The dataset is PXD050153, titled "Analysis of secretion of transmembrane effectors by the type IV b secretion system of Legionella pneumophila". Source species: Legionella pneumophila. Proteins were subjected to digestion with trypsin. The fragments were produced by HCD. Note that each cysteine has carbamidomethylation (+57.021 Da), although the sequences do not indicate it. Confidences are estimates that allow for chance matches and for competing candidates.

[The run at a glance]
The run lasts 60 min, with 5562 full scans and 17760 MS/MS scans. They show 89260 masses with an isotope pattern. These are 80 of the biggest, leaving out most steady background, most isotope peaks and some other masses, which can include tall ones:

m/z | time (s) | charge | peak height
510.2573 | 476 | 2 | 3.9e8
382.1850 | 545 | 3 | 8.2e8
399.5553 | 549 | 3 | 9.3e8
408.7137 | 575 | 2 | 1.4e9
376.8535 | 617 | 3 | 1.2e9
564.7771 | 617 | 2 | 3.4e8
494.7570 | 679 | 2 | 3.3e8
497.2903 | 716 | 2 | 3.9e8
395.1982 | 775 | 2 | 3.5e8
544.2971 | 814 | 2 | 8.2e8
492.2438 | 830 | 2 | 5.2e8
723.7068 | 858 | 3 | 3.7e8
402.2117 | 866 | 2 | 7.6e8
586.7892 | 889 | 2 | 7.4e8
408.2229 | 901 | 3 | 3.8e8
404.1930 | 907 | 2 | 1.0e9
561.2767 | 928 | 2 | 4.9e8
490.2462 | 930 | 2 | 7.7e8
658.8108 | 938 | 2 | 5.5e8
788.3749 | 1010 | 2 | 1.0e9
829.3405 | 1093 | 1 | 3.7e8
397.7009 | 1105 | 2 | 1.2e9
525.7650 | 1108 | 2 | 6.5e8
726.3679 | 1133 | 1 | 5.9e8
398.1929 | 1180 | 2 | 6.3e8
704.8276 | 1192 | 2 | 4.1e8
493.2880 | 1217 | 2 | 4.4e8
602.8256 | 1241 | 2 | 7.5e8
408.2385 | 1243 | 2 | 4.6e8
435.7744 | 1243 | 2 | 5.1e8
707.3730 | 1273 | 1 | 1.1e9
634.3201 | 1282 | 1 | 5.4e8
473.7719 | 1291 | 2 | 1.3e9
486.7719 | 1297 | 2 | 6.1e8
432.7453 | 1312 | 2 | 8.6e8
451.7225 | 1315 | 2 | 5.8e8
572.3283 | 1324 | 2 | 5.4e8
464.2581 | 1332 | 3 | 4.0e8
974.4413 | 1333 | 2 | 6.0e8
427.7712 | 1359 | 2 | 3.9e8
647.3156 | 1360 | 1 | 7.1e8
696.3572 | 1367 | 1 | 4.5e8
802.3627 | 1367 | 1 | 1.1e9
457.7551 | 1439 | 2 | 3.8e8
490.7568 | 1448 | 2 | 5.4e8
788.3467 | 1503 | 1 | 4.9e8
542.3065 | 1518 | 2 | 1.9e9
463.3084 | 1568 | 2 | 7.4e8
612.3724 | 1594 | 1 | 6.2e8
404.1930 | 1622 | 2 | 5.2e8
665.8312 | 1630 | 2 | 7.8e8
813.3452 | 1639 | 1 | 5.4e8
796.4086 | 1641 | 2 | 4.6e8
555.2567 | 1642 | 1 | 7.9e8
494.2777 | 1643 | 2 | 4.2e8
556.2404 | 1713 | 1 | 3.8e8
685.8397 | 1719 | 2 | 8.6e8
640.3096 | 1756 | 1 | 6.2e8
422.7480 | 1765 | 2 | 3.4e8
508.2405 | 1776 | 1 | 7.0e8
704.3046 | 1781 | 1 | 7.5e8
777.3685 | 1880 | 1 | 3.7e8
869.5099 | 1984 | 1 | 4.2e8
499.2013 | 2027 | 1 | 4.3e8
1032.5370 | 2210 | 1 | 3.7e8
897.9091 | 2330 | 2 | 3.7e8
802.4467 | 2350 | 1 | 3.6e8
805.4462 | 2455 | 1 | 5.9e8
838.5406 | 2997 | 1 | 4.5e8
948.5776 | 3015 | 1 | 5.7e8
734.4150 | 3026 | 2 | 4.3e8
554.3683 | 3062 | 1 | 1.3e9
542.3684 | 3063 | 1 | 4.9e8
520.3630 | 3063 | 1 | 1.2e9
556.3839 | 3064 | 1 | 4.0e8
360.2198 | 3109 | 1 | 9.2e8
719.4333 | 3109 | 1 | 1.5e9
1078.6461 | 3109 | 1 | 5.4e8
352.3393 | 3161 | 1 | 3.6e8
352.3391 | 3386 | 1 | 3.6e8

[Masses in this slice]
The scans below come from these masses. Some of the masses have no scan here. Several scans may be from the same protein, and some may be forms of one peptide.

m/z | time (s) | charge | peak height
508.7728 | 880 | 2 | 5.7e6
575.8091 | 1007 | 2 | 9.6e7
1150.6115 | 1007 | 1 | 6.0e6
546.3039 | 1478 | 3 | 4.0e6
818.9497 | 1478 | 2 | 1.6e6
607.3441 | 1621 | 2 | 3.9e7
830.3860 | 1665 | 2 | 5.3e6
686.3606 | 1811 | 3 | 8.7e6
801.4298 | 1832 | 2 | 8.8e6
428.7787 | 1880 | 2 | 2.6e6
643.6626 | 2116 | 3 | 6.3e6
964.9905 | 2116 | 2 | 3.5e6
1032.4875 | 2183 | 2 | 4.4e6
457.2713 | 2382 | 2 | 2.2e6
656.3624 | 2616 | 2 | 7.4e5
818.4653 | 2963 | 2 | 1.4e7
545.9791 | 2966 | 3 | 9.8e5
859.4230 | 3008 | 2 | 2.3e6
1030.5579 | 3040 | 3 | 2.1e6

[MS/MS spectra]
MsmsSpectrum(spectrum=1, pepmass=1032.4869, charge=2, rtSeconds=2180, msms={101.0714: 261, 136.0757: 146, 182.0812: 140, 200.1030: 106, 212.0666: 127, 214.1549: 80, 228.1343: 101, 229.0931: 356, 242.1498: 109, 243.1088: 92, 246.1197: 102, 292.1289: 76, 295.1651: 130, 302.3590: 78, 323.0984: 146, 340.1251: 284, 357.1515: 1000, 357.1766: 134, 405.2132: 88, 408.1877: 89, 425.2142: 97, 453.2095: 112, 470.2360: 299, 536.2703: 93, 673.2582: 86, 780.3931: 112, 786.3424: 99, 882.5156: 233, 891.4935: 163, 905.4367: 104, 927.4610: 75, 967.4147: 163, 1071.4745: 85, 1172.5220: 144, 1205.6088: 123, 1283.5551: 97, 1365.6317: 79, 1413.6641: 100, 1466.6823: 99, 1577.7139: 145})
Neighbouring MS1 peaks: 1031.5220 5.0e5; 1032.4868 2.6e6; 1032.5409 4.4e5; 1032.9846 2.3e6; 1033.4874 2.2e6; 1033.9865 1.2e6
Best hit: NNQIQTGDLIHEDYQLY [0.99]
Peak assignments:
m/z 101.07: immonium Q
m/z 136.08: immonium Y
m/z 182.08: y1
m/z 212.07: b2-NH3
m/z 214.15: int QI-CO
m/z 229.09: b2
m/z 242.15: int QI
m/z 243.11: int NQ
m/z 292.13: int YQ
m/z 295.17: y2
m/z 340.13: b3-NH3
m/z 357.15: b3
m/z 405.21: y3-H2O
m/z 453.21: b4-NH3
m/z 470.24: b4
m/z 967.41: y7
m/z 1365.63: y11
m/z 1466.68: y12
m/z 1577.71: y13-NH3

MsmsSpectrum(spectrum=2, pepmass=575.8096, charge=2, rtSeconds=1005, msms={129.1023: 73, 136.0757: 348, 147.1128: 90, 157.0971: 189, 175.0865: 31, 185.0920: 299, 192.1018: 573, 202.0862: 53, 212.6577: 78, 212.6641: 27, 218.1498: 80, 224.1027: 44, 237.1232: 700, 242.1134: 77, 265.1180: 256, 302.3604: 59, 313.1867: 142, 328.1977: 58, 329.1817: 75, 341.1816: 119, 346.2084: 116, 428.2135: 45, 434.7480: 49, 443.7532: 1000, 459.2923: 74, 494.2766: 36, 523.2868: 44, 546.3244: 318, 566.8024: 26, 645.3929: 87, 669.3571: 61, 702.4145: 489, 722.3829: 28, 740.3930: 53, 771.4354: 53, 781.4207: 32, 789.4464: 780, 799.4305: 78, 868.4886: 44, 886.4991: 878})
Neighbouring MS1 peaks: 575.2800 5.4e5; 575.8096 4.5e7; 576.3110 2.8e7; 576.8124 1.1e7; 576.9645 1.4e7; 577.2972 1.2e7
Best hit: YTPSGVSIQAK [0.99]
Peak assignments:
m/z 129.10: y1-H2O
m/z 136.08: immonium Y
m/z 147.11: y1
m/z 157.10: int GV
m/z 185.09: int PS
m/z 218.15: y2
m/z 224.10: int PSG-H2O
m/z 237.12: a2
m/z 242.11: int PSG
m/z 265.12: b2
m/z 313.19: int IQA
m/z 328.20: y3-H2O
m/z 329.18: y3-NH3
m/z 341.18: int PSGV
m/z 346.21: y3
m/z 428.21: int PSGVS
m/z 434.75: y9-H2O^2+
m/z 443.75: y9^2+
m/z 459.29: y4
m/z 494.28: y10^2+
m/z 546.32: y5
m/z 566.80: p-H2O^2+
m/z 645.39: y6
m/z 702.41: y7
m/z 771.44: y8-H2O
m/z 789.45: y8
m/z 868.49: y9-H2O
m/z 886.50: y9

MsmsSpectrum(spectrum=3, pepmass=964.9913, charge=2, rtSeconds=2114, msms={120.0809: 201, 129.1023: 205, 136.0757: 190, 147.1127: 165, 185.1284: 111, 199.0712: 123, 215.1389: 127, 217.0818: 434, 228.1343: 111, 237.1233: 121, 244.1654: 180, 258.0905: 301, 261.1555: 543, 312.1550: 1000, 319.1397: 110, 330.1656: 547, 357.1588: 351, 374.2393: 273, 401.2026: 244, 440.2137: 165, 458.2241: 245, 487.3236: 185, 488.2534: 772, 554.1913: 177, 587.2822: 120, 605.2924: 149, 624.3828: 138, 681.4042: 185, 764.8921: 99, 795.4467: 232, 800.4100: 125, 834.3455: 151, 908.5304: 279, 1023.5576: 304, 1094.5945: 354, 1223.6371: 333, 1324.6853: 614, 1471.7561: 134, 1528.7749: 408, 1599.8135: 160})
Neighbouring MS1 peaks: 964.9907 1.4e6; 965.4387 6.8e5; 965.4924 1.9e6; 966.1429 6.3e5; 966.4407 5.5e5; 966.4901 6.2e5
Best hit: DTLAGFTEADLNGHLINK [0.99]
Peak assignments:
m/z 120.08: immonium F
m/z 129.10: y1-H2O
m/z 147.11: y1
m/z 185.13: int LA
m/z 199.07: b2-H2O
m/z 215.14: int TL
m/z 217.08: b2
m/z 228.13: int LN
m/z 261.16: y2
m/z 312.16: b3-H2O
m/z 330.17: b3
m/z 374.24: y3
m/z 401.20: b4
m/z 440.21: b5-H2O
m/z 458.22: b5
m/z 487.32: y4
m/z 587.28: b6-H2O
m/z 605.29: b6
m/z 624.38: y5
m/z 681.40: y6
m/z 764.89: y14^2+
m/z 795.45: y7
m/z 800.41: y15^2+
m/z 908.53: y8
m/z 1023.56: y9
m/z 1094.59: y10
m/z 1223.64: y11
m/z 1324.69: y12
m/z 1471.76: y13
m/z 1528.77: y14
m/z 1599.81: y15

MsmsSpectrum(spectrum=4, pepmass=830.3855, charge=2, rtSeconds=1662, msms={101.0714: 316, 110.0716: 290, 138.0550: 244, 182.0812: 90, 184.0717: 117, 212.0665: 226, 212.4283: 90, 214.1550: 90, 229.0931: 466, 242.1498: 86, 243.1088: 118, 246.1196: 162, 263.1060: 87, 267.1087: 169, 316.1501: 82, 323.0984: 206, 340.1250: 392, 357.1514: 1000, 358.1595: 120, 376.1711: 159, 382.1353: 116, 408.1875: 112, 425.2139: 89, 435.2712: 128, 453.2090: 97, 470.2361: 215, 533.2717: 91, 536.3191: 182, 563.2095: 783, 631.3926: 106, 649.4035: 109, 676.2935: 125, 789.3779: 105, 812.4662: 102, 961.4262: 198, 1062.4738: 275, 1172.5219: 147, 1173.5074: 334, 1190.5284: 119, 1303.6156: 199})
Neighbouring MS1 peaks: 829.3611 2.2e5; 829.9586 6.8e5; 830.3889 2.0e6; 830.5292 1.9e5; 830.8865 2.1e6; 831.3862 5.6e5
Compared with scan 1, this peptide measures about 404.20 Da lighter. Recurring here: scan 1's b2, b3, b4 and y1. Shifted by that mass: scan 1's y7 to 563.21 (y4 here), y11 to 961.43 (y8 here), y12 to 1062.47 (y9 here).
Best hit: NNQIQTGDLIHEDY [0.99]
Peak assignments:
m/z 101.07: immonium Q
m/z 110.07: immonium H
m/z 182.08: y1
m/z 212.07: b2-NH3
m/z 214.16: int QI-CO
m/z 229.09: b2
m/z 242.15: int QI
m/z 243.11: int NQ
m/z 267.11: int HE
m/z 340.13: b3-NH3
m/z 357.15: b3
m/z 382.14: int HED
m/z 453.21: b4-NH3
m/z 470.24: b4
m/z 563.21: y4
m/z 676.29: y5
m/z 789.38: y6
m/z 961.43: y8
m/z 1062.47: y9
m/z 1172.52: y10-H2O
m/z 1173.51: y10-NH3
m/z 1190.53: y10
m/z 1303.62: y11

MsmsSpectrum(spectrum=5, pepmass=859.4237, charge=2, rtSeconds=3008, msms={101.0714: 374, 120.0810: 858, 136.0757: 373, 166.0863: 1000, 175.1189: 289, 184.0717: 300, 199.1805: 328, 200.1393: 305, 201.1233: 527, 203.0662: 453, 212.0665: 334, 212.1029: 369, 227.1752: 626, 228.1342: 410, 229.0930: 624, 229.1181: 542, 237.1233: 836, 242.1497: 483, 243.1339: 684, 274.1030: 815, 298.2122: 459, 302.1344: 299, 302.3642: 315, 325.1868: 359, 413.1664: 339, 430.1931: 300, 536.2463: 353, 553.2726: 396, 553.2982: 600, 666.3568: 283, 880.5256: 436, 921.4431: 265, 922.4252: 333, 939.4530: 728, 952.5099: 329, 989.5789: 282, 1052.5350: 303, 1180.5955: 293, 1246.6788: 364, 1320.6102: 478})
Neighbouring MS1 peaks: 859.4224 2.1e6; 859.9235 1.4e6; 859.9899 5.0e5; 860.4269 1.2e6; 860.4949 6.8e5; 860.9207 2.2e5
Best hit: NNPGGLLDSAIQVSDAF [0.99]
Peak assignments:
m/z 101.07: immonium Q
m/z 120.08: immonium F
m/z 166.09: y1
m/z 212.07: b2-NH3
m/z 212.10: int PGG
m/z 228.13: int GGL
m/z 229.09: b2
m/z 237.12: y2
m/z 274.10: int DSA
m/z 302.13: int VSD
m/z 325.19: int PGGL
m/z 430.19: int QVSD
m/z 536.25: b6-NH3
m/z 553.27: b6
m/z 553.30: int PGGLLD
m/z 666.36: b7
m/z 921.44: b10-H2O
m/z 922.43: b10-NH3
m/z 939.45: b10
m/z 1052.54: b11
m/z 1180.60: b12

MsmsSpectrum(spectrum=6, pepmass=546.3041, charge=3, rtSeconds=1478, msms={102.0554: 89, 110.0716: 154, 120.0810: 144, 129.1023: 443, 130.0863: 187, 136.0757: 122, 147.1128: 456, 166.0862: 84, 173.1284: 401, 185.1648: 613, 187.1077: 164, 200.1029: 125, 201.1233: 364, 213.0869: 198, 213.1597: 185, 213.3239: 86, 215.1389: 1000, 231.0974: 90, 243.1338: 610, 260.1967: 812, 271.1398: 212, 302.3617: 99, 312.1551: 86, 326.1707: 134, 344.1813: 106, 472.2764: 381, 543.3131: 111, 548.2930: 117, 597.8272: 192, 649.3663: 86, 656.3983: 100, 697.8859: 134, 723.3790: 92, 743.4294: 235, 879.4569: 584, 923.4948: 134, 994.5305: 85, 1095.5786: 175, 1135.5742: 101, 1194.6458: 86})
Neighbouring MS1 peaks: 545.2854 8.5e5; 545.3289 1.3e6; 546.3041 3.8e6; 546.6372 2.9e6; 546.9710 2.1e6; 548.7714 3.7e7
Best hit: IETVVTNHSLAPDLK [0.99]
Peak assignments:
m/z 102.06: immonium E
m/z 110.07: immonium H
m/z 129.10: y1-H2O
m/z 130.09: y1-NH3
m/z 147.11: y1
m/z 173.13: int TV-CO
m/z 201.12: int TV
m/z 213.09: int PD
m/z 215.14: a2
m/z 231.10: int ET
m/z 243.13: b2
m/z 260.20: y2
m/z 326.17: b3-H2O
m/z 344.18: b3
m/z 472.28: y4
m/z 543.31: y5
m/z 548.29: y10^2+
m/z 597.83: y11^2+
m/z 656.40: y6
m/z 697.89: y13^2+
m/z 743.43: y7
m/z 994.53: y9
m/z 1095.58: y10
m/z 1194.65: y11

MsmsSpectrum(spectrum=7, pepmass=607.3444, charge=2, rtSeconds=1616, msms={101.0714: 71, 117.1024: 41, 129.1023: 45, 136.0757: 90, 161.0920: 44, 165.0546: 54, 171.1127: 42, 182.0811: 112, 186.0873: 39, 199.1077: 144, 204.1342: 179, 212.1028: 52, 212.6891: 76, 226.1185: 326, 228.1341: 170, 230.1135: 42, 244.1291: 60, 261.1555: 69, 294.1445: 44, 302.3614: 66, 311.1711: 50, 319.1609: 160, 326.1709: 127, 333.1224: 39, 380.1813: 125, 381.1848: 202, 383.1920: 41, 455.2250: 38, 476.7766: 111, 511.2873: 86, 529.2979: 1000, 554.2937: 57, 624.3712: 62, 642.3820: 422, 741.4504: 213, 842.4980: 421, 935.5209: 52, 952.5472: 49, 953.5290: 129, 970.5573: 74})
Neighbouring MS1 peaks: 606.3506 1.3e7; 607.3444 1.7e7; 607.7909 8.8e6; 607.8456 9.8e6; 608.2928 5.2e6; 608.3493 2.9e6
Best hit: GSVQTVLPLDGK [0.99]
Peak assignments:
m/z 101.07: immonium Q
m/z 129.10: y1-H2O
m/z 204.13: y2
m/z 212.10: int QT-H2O
m/z 226.12: b3-H2O
m/z 228.13: int VQ
m/z 230.11: int QT
m/z 244.13: b3
m/z 319.16: y3
m/z 326.17: int PLD
m/z 383.19: int PLDG
m/z 455.23: b5-H2O
m/z 476.78: y9-H2O^2+
m/z 511.29: y5-H2O
m/z 529.30: y5
m/z 554.29: b6-H2O
m/z 624.37: y6-H2O
m/z 642.38: y6
m/z 741.45: y7
m/z 842.50: y8
m/z 952.55: y9-H2O
m/z 953.53: y9-NH3
m/z 970.56: y9

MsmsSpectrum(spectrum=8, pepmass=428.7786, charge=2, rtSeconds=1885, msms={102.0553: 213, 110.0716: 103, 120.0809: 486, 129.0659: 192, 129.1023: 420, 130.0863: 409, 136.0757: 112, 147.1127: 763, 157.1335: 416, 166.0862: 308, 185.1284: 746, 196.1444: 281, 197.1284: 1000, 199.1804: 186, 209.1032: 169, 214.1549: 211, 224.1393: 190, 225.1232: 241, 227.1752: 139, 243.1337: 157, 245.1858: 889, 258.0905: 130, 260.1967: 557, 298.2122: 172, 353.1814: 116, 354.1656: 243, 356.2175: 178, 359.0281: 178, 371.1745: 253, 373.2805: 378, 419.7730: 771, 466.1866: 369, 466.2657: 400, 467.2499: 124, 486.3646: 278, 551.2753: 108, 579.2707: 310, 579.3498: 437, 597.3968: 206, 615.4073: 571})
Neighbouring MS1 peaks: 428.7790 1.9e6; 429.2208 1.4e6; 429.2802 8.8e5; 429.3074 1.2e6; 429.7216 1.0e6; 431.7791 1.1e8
Best hit: QIELLLK [0.99]
Peak assignments:
m/z 102.06: immonium E
m/z 129.10: y1-H2O
m/z 130.09: y1-NH3
m/z 147.11: y1
m/z 199.18: int LL-CO
m/z 214.15: a2
m/z 224.14: b2-H2O
m/z 225.12: b2-NH3
m/z 227.18: int LL
m/z 243.13: int IE
m/z 260.20: y2
m/z 353.18: b3-H2O
m/z 354.17: b3-NH3
m/z 356.22: int IEL
m/z 373.28: y3
m/z 419.77: p-H2O^2+
m/z 466.27: b4-H2O
m/z 467.25: b4-NH3
m/z 486.36: y4
m/z 579.35: b5-H2O
m/z 597.40: y5-H2O
m/z 615.41: y5

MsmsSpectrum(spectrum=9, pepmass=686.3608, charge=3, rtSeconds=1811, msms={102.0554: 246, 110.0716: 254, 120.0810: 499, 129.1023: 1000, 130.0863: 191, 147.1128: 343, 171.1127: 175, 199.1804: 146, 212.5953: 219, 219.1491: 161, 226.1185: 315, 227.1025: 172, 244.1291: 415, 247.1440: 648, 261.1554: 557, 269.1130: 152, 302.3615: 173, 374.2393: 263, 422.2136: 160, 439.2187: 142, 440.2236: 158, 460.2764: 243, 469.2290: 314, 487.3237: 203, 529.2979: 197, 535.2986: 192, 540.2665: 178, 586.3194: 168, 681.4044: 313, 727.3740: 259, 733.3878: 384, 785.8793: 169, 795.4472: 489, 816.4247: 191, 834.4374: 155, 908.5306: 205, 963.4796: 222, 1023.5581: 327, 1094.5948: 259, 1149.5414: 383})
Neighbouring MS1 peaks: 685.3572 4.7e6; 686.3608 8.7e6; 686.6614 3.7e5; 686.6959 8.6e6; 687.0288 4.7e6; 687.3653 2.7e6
Against scan 3, the neutral mass is about 128.09 Da heavier. Shared peaks include scan 3's y2, y3, y4, y6, y7, y8, y9 and y10. Shifted by that mass: that scan's b4 to 529.30 (b5 here), b5 to 586.32 (b6 here), b6 to 733.39 (b7 here).
Best hit: KDTLAGFTEADLNGHLINK [0.99]
Peak assignments:
m/z 102.06: immonium E
m/z 110.07: immonium H
m/z 120.08: immonium F
m/z 129.10: y1-H2O
m/z 130.09: y1-NH3
m/z 147.11: y1
m/z 226.12: b2-H2O
m/z 227.10: b2-NH3
m/z 244.13: b2
m/z 261.16: y2
m/z 374.24: y3
m/z 422.21: int LNGH
m/z 487.32: y4
m/z 529.30: b5
m/z 586.32: b6
m/z 681.40: y6
m/z 727.37: y13-H2O^2+
m/z 733.39: b7
m/z 785.88: b15^2+
m/z 795.45: y7
m/z 816.42: b8-H2O
m/z 834.44: b8
m/z 908.53: y8
m/z 963.48: b9
m/z 1023.56: y9
m/z 1094.59: y10
m/z 1149.54: b11

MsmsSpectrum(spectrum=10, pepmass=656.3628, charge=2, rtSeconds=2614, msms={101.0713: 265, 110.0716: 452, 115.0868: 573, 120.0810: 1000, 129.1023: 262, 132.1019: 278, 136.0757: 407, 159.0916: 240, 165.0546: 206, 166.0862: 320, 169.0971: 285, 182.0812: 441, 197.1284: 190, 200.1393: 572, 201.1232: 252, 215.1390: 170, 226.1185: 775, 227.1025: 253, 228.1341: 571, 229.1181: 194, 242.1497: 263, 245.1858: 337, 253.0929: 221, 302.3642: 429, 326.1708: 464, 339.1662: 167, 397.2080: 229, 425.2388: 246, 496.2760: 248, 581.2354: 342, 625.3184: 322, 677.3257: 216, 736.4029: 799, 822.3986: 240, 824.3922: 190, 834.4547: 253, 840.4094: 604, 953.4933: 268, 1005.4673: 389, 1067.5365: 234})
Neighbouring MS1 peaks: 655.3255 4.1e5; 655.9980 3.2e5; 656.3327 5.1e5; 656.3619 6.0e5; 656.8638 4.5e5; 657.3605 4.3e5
Best hit: APVEVESQLNLL [0.99]
Peak assignments:
m/z 101.07: immonium Q
m/z 132.10: y1
m/z 169.10: b2
m/z 245.19: y2
m/z 326.17: int PVE
m/z 397.21: b4
m/z 425.24: int PVEV
m/z 496.28: b5
m/z 625.32: b6
m/z 822.40: b8-H2O
m/z 840.41: b8
m/z 953.49: b9
m/z 1067.54: b10

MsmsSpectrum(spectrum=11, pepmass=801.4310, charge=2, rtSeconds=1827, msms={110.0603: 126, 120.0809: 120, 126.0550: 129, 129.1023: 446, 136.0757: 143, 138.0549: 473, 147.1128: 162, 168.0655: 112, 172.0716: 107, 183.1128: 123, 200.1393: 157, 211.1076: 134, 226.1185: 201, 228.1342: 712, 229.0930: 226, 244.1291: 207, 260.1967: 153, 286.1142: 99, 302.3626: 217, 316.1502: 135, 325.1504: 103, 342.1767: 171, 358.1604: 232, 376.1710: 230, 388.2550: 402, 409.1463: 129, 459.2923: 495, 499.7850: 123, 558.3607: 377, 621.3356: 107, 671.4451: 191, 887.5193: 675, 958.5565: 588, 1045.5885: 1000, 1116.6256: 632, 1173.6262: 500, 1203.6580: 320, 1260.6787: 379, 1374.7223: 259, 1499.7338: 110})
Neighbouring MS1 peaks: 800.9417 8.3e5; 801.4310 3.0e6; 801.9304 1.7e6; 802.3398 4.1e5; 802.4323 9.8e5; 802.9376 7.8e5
Best hit: INNGSASASEIVAGALK [0.99]
Peak assignments:
m/z 129.10: y1-H2O
m/z 147.11: y1
m/z 172.07: int NG
m/z 200.14: a2
m/z 211.11: b2-NH3
m/z 228.13: b2
m/z 229.09: int NN
m/z 260.20: y2
m/z 286.11: int NNG
m/z 325.15: b3-NH3
m/z 342.18: b3
m/z 388.26: y4
m/z 459.29: y5
m/z 558.36: y6
m/z 671.45: y7
m/z 887.52: y9
m/z 958.56: y10
m/z 1045.59: y11
m/z 1116.63: y12
m/z 1203.66: y13
m/z 1260.68: y14
m/z 1374.72: y15

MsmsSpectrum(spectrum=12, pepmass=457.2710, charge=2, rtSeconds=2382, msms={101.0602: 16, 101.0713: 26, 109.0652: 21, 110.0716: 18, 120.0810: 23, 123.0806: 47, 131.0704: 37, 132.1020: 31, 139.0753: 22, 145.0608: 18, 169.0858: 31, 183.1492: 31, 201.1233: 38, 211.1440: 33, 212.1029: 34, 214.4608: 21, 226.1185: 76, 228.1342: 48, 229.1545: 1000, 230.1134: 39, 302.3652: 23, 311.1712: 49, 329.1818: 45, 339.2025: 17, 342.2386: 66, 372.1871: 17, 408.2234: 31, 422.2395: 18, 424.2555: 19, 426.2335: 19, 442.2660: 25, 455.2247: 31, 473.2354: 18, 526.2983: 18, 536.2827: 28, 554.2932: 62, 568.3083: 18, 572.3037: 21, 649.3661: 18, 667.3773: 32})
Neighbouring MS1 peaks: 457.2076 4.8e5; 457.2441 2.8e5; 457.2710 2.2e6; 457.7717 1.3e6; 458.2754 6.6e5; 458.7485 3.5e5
Best hit: GSVQTVLPL [0.99]
Peak assignments:
m/z 101.07: immonium Q
m/z 132.10: y1
m/z 145.06: b2
m/z 201.12: int TV
m/z 211.14: y2-H2O
m/z 212.10: int QT-H2O
m/z 226.12: b3-H2O
m/z 228.13: int VQ
m/z 229.15: y2
m/z 230.11: int QT
m/z 311.17: int VQT-H2O
m/z 329.18: int VQT
m/z 342.24: y3
m/z 372.19: b4
m/z 442.27: int QTVL
m/z 455.22: b5-H2O
m/z 473.24: b5
m/z 554.29: b6-H2O
m/z 572.30: b6
m/z 667.38: b7-H2O

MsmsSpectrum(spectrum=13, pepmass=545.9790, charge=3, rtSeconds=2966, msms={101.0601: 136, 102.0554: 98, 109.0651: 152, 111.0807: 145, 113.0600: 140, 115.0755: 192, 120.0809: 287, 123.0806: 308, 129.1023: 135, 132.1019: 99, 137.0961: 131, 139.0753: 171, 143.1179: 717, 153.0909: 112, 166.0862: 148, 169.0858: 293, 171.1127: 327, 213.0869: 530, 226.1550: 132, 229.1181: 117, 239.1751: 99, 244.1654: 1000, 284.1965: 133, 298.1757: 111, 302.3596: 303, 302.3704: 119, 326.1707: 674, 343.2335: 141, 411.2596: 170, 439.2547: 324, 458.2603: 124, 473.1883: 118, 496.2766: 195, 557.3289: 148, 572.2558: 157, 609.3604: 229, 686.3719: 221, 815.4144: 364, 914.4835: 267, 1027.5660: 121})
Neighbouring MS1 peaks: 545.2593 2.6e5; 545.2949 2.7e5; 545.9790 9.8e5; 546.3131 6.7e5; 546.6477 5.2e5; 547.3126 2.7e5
Best hit: GIIPDIIVEEVDVPK [0.99]
Peak assignments:
m/z 102.06: immonium E
m/z 129.10: y1-H2O
m/z 143.12: a2
m/z 171.11: b2
m/z 213.09: int PD
m/z 226.16: y2-H2O
m/z 229.12: int DI
m/z 244.17: y2
m/z 284.20: b3
m/z 326.17: int IPD
m/z 343.23: y3
m/z 439.25: int IIPD
m/z 458.26: y4
m/z 473.19: int EEVD
m/z 496.28: b5
m/z 557.33: y5
m/z 609.36: b6
m/z 686.37: y6
m/z 815.41: y7
m/z 914.48: y8
m/z 1027.57: y9

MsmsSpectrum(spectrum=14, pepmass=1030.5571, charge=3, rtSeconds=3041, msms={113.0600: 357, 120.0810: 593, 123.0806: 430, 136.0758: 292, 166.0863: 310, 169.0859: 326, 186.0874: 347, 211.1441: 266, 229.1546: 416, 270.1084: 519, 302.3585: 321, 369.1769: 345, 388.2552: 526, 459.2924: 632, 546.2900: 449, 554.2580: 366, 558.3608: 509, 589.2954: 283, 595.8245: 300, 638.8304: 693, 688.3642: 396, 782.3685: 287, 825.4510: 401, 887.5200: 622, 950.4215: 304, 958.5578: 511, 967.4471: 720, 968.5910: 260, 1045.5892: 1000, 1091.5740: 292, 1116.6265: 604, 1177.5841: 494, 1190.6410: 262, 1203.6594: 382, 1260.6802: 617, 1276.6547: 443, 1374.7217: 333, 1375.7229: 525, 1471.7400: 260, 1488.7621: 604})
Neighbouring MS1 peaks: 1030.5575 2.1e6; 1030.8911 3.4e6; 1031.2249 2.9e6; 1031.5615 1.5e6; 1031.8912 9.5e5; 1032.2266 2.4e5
Relative to scan 11, this peptide measures about 1487.80 Da heavier. Recurring here: that scan's y6, y9, y10, y11, y12, y13, y14 and y15.
Best hit: ANPGDVLDNAPIVVLINNGSASASEIVAGALK [0.99]
Peak assignments:
m/z 186.09: b2
m/z 211.14: int PI
m/z 270.11: int PGD
m/z 369.18: int PGDV
m/z 388.26: y4
m/z 459.29: y5
m/z 554.26: b6
m/z 558.36: y6
m/z 782.37: b8
m/z 887.52: y9
m/z 950.42: b10-NH3
m/z 958.56: y10
m/z 967.45: b10
m/z 1045.59: y11
m/z 1116.63: y12
m/z 1177.58: b12
m/z 1203.66: y13
m/z 1260.68: y14
m/z 1276.65: b13
m/z 1374.72: y15
m/z 1375.72: b14
m/z 1471.74: y16-NH3
m/z 1488.76: y16

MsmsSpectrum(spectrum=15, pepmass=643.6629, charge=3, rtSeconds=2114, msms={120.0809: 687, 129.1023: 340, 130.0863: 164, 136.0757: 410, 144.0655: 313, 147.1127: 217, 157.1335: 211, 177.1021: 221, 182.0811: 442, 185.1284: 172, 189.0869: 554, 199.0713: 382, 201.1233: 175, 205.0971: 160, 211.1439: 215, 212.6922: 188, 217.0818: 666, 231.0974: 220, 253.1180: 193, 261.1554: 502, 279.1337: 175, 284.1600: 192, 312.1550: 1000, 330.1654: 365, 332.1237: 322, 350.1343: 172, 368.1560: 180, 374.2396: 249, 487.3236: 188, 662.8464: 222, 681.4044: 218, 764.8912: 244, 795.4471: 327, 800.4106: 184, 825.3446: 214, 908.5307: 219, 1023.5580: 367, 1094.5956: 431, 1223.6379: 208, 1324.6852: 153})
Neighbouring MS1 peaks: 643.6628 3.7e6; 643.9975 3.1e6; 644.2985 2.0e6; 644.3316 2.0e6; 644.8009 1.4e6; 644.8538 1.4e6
The same neutral mass as scan 3, at another charge and at about the same time. Recurring here: that scan's y7, y8, y9, y10, y11, y12, y14^2+ and y15^2+.
Best hit: DTLAGFTEADLNGHLINK [0.99]
Peak assignments:
m/z 120.08: immonium F
m/z 129.10: y1-H2O
m/z 130.09: y1-NH3
m/z 147.11: y1
m/z 157.13: int LA-CO
m/z 177.10: int GF-CO
m/z 185.13: int LA
m/z 189.09: a2
m/z 199.07: b2-H2O
m/z 205.10: int GF
m/z 217.08: b2
m/z 231.10: int TE
m/z 261.16: y2
m/z 312.16: b3-H2O
m/z 330.17: b3
m/z 374.24: y3
m/z 487.32: y4
m/z 662.85: y12^2+
m/z 681.40: y6
m/z 764.89: y14^2+
m/z 795.45: y7
m/z 800.41: y15^2+
m/z 908.53: y8
m/z 1023.56: y9
m/z 1094.60: y10
m/z 1223.64: y11
m/z 1324.69: y12

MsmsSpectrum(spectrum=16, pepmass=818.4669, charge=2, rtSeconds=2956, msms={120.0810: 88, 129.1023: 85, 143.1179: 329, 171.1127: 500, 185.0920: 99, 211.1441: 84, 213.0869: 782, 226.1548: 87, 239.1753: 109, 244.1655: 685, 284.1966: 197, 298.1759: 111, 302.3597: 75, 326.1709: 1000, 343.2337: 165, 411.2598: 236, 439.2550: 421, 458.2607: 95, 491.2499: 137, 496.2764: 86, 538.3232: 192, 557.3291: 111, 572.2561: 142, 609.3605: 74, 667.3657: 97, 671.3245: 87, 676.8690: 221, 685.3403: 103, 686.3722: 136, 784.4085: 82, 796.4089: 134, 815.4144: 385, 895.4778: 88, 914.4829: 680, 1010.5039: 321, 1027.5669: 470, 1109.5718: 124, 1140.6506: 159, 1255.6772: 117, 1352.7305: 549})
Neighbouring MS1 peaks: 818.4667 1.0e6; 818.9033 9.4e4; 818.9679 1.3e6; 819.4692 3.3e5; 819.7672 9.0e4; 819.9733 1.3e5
Same neutral mass as scan 13, in a different charge state and at about the same time. Shared peaks include that scan's y2, y3, y4, y5, y6, y7, y8 and y9.
Best hit: GIIPDIIVEEVDVPK [0.99]
Peak assignments:
m/z 129.10: y1-H2O
m/z 143.12: a2
m/z 171.11: b2
m/z 185.09: int PD-CO
m/z 211.14: int IP
m/z 213.09: int PD
m/z 226.15: y2-H2O
m/z 244.17: y2
m/z 284.20: b3
m/z 326.17: int IPD
m/z 343.23: y3
m/z 439.26: int IIPD
m/z 458.26: y4
m/z 496.28: b5
m/z 538.32: int PDIIV
m/z 557.33: y5
m/z 609.36: b6
m/z 667.37: int PDIIVE
m/z 676.87: y12^2+
m/z 686.37: y6
m/z 815.41: y7
m/z 914.48: y8
m/z 1027.57: y9
m/z 1140.65: y10
m/z 1255.68: y11
m/z 1352.73: y12

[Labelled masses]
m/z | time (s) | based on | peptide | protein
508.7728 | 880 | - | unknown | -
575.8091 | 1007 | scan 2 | YTPSGVSIQAK | S41 family peptidase (A0A130SFW9)
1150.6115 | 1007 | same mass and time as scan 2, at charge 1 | YTPSGVSIQAK | S41 family peptidase (A0A130SFW9)
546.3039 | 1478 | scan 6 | IETVVTNHSLAPDLK | lepA
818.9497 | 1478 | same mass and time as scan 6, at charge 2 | IETVVTNHSLAPDLK | lepA
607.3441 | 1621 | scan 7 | GSVQTVLPLDGK | S41 family peptidase (A0A130SFW9)
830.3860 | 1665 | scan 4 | NNQIQTGDLIHEDY | S41 family peptidase (A0A130SFW9)
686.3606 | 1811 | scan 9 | KDTLAGFTEADLNGHLINK | S41 family peptidase (A0A130SFW9)
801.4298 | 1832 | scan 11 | INNGSASASEIVAGALK | S41 family peptidase (A0A130SFW9)
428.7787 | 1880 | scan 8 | QIELLLK | lepA
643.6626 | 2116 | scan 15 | DTLAGFTEADLNGHLINK | S41 family peptidase (A0A130SFW9)
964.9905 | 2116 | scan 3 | DTLAGFTEADLNGHLINK | S41 family peptidase (A0A130SFW9)
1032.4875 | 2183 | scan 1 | NNQIQTGDLIHEDYQLY | S41 family peptidase (A0A130SFW9)
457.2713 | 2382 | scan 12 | GSVQTVLPL | S41 family peptidase (A0A130SFW9)
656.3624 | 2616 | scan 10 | APVEVESQLNLL | lepA
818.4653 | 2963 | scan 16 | GIIPDIIVEEVDVPK | S41 family peptidase (A0A130SFW9)
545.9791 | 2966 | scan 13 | GIIPDIIVEEVDVPK | S41 family peptidase (A0A130SFW9)
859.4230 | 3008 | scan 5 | NNPGGLLDSAIQVSDAF | S41 family peptidase (A0A130SFW9)
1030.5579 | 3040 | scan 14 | ANPGDVLDNAPIVVLINNGSASASEIVAGALK | S41 family peptidase (A0A130SFW9)

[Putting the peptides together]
- Scans 1, 2, 3, 4, 5, 7, 9, 11, 12, 13, 14, 15 and 16: 11 peptides of S41 family peptidase (JBJ86_08450, A0A130SFW9). These scans cover residues 244-260, 288-319, 335-346, 357-382, 387-405 and 415-431 of its 445 residues.
- Scans 6, 8 and 10: 3 peptides of Effector protein A (lepA, Q6X1Y8). These scans cover residues 38-49, 243-249 and 254-268 of its 1151 residues.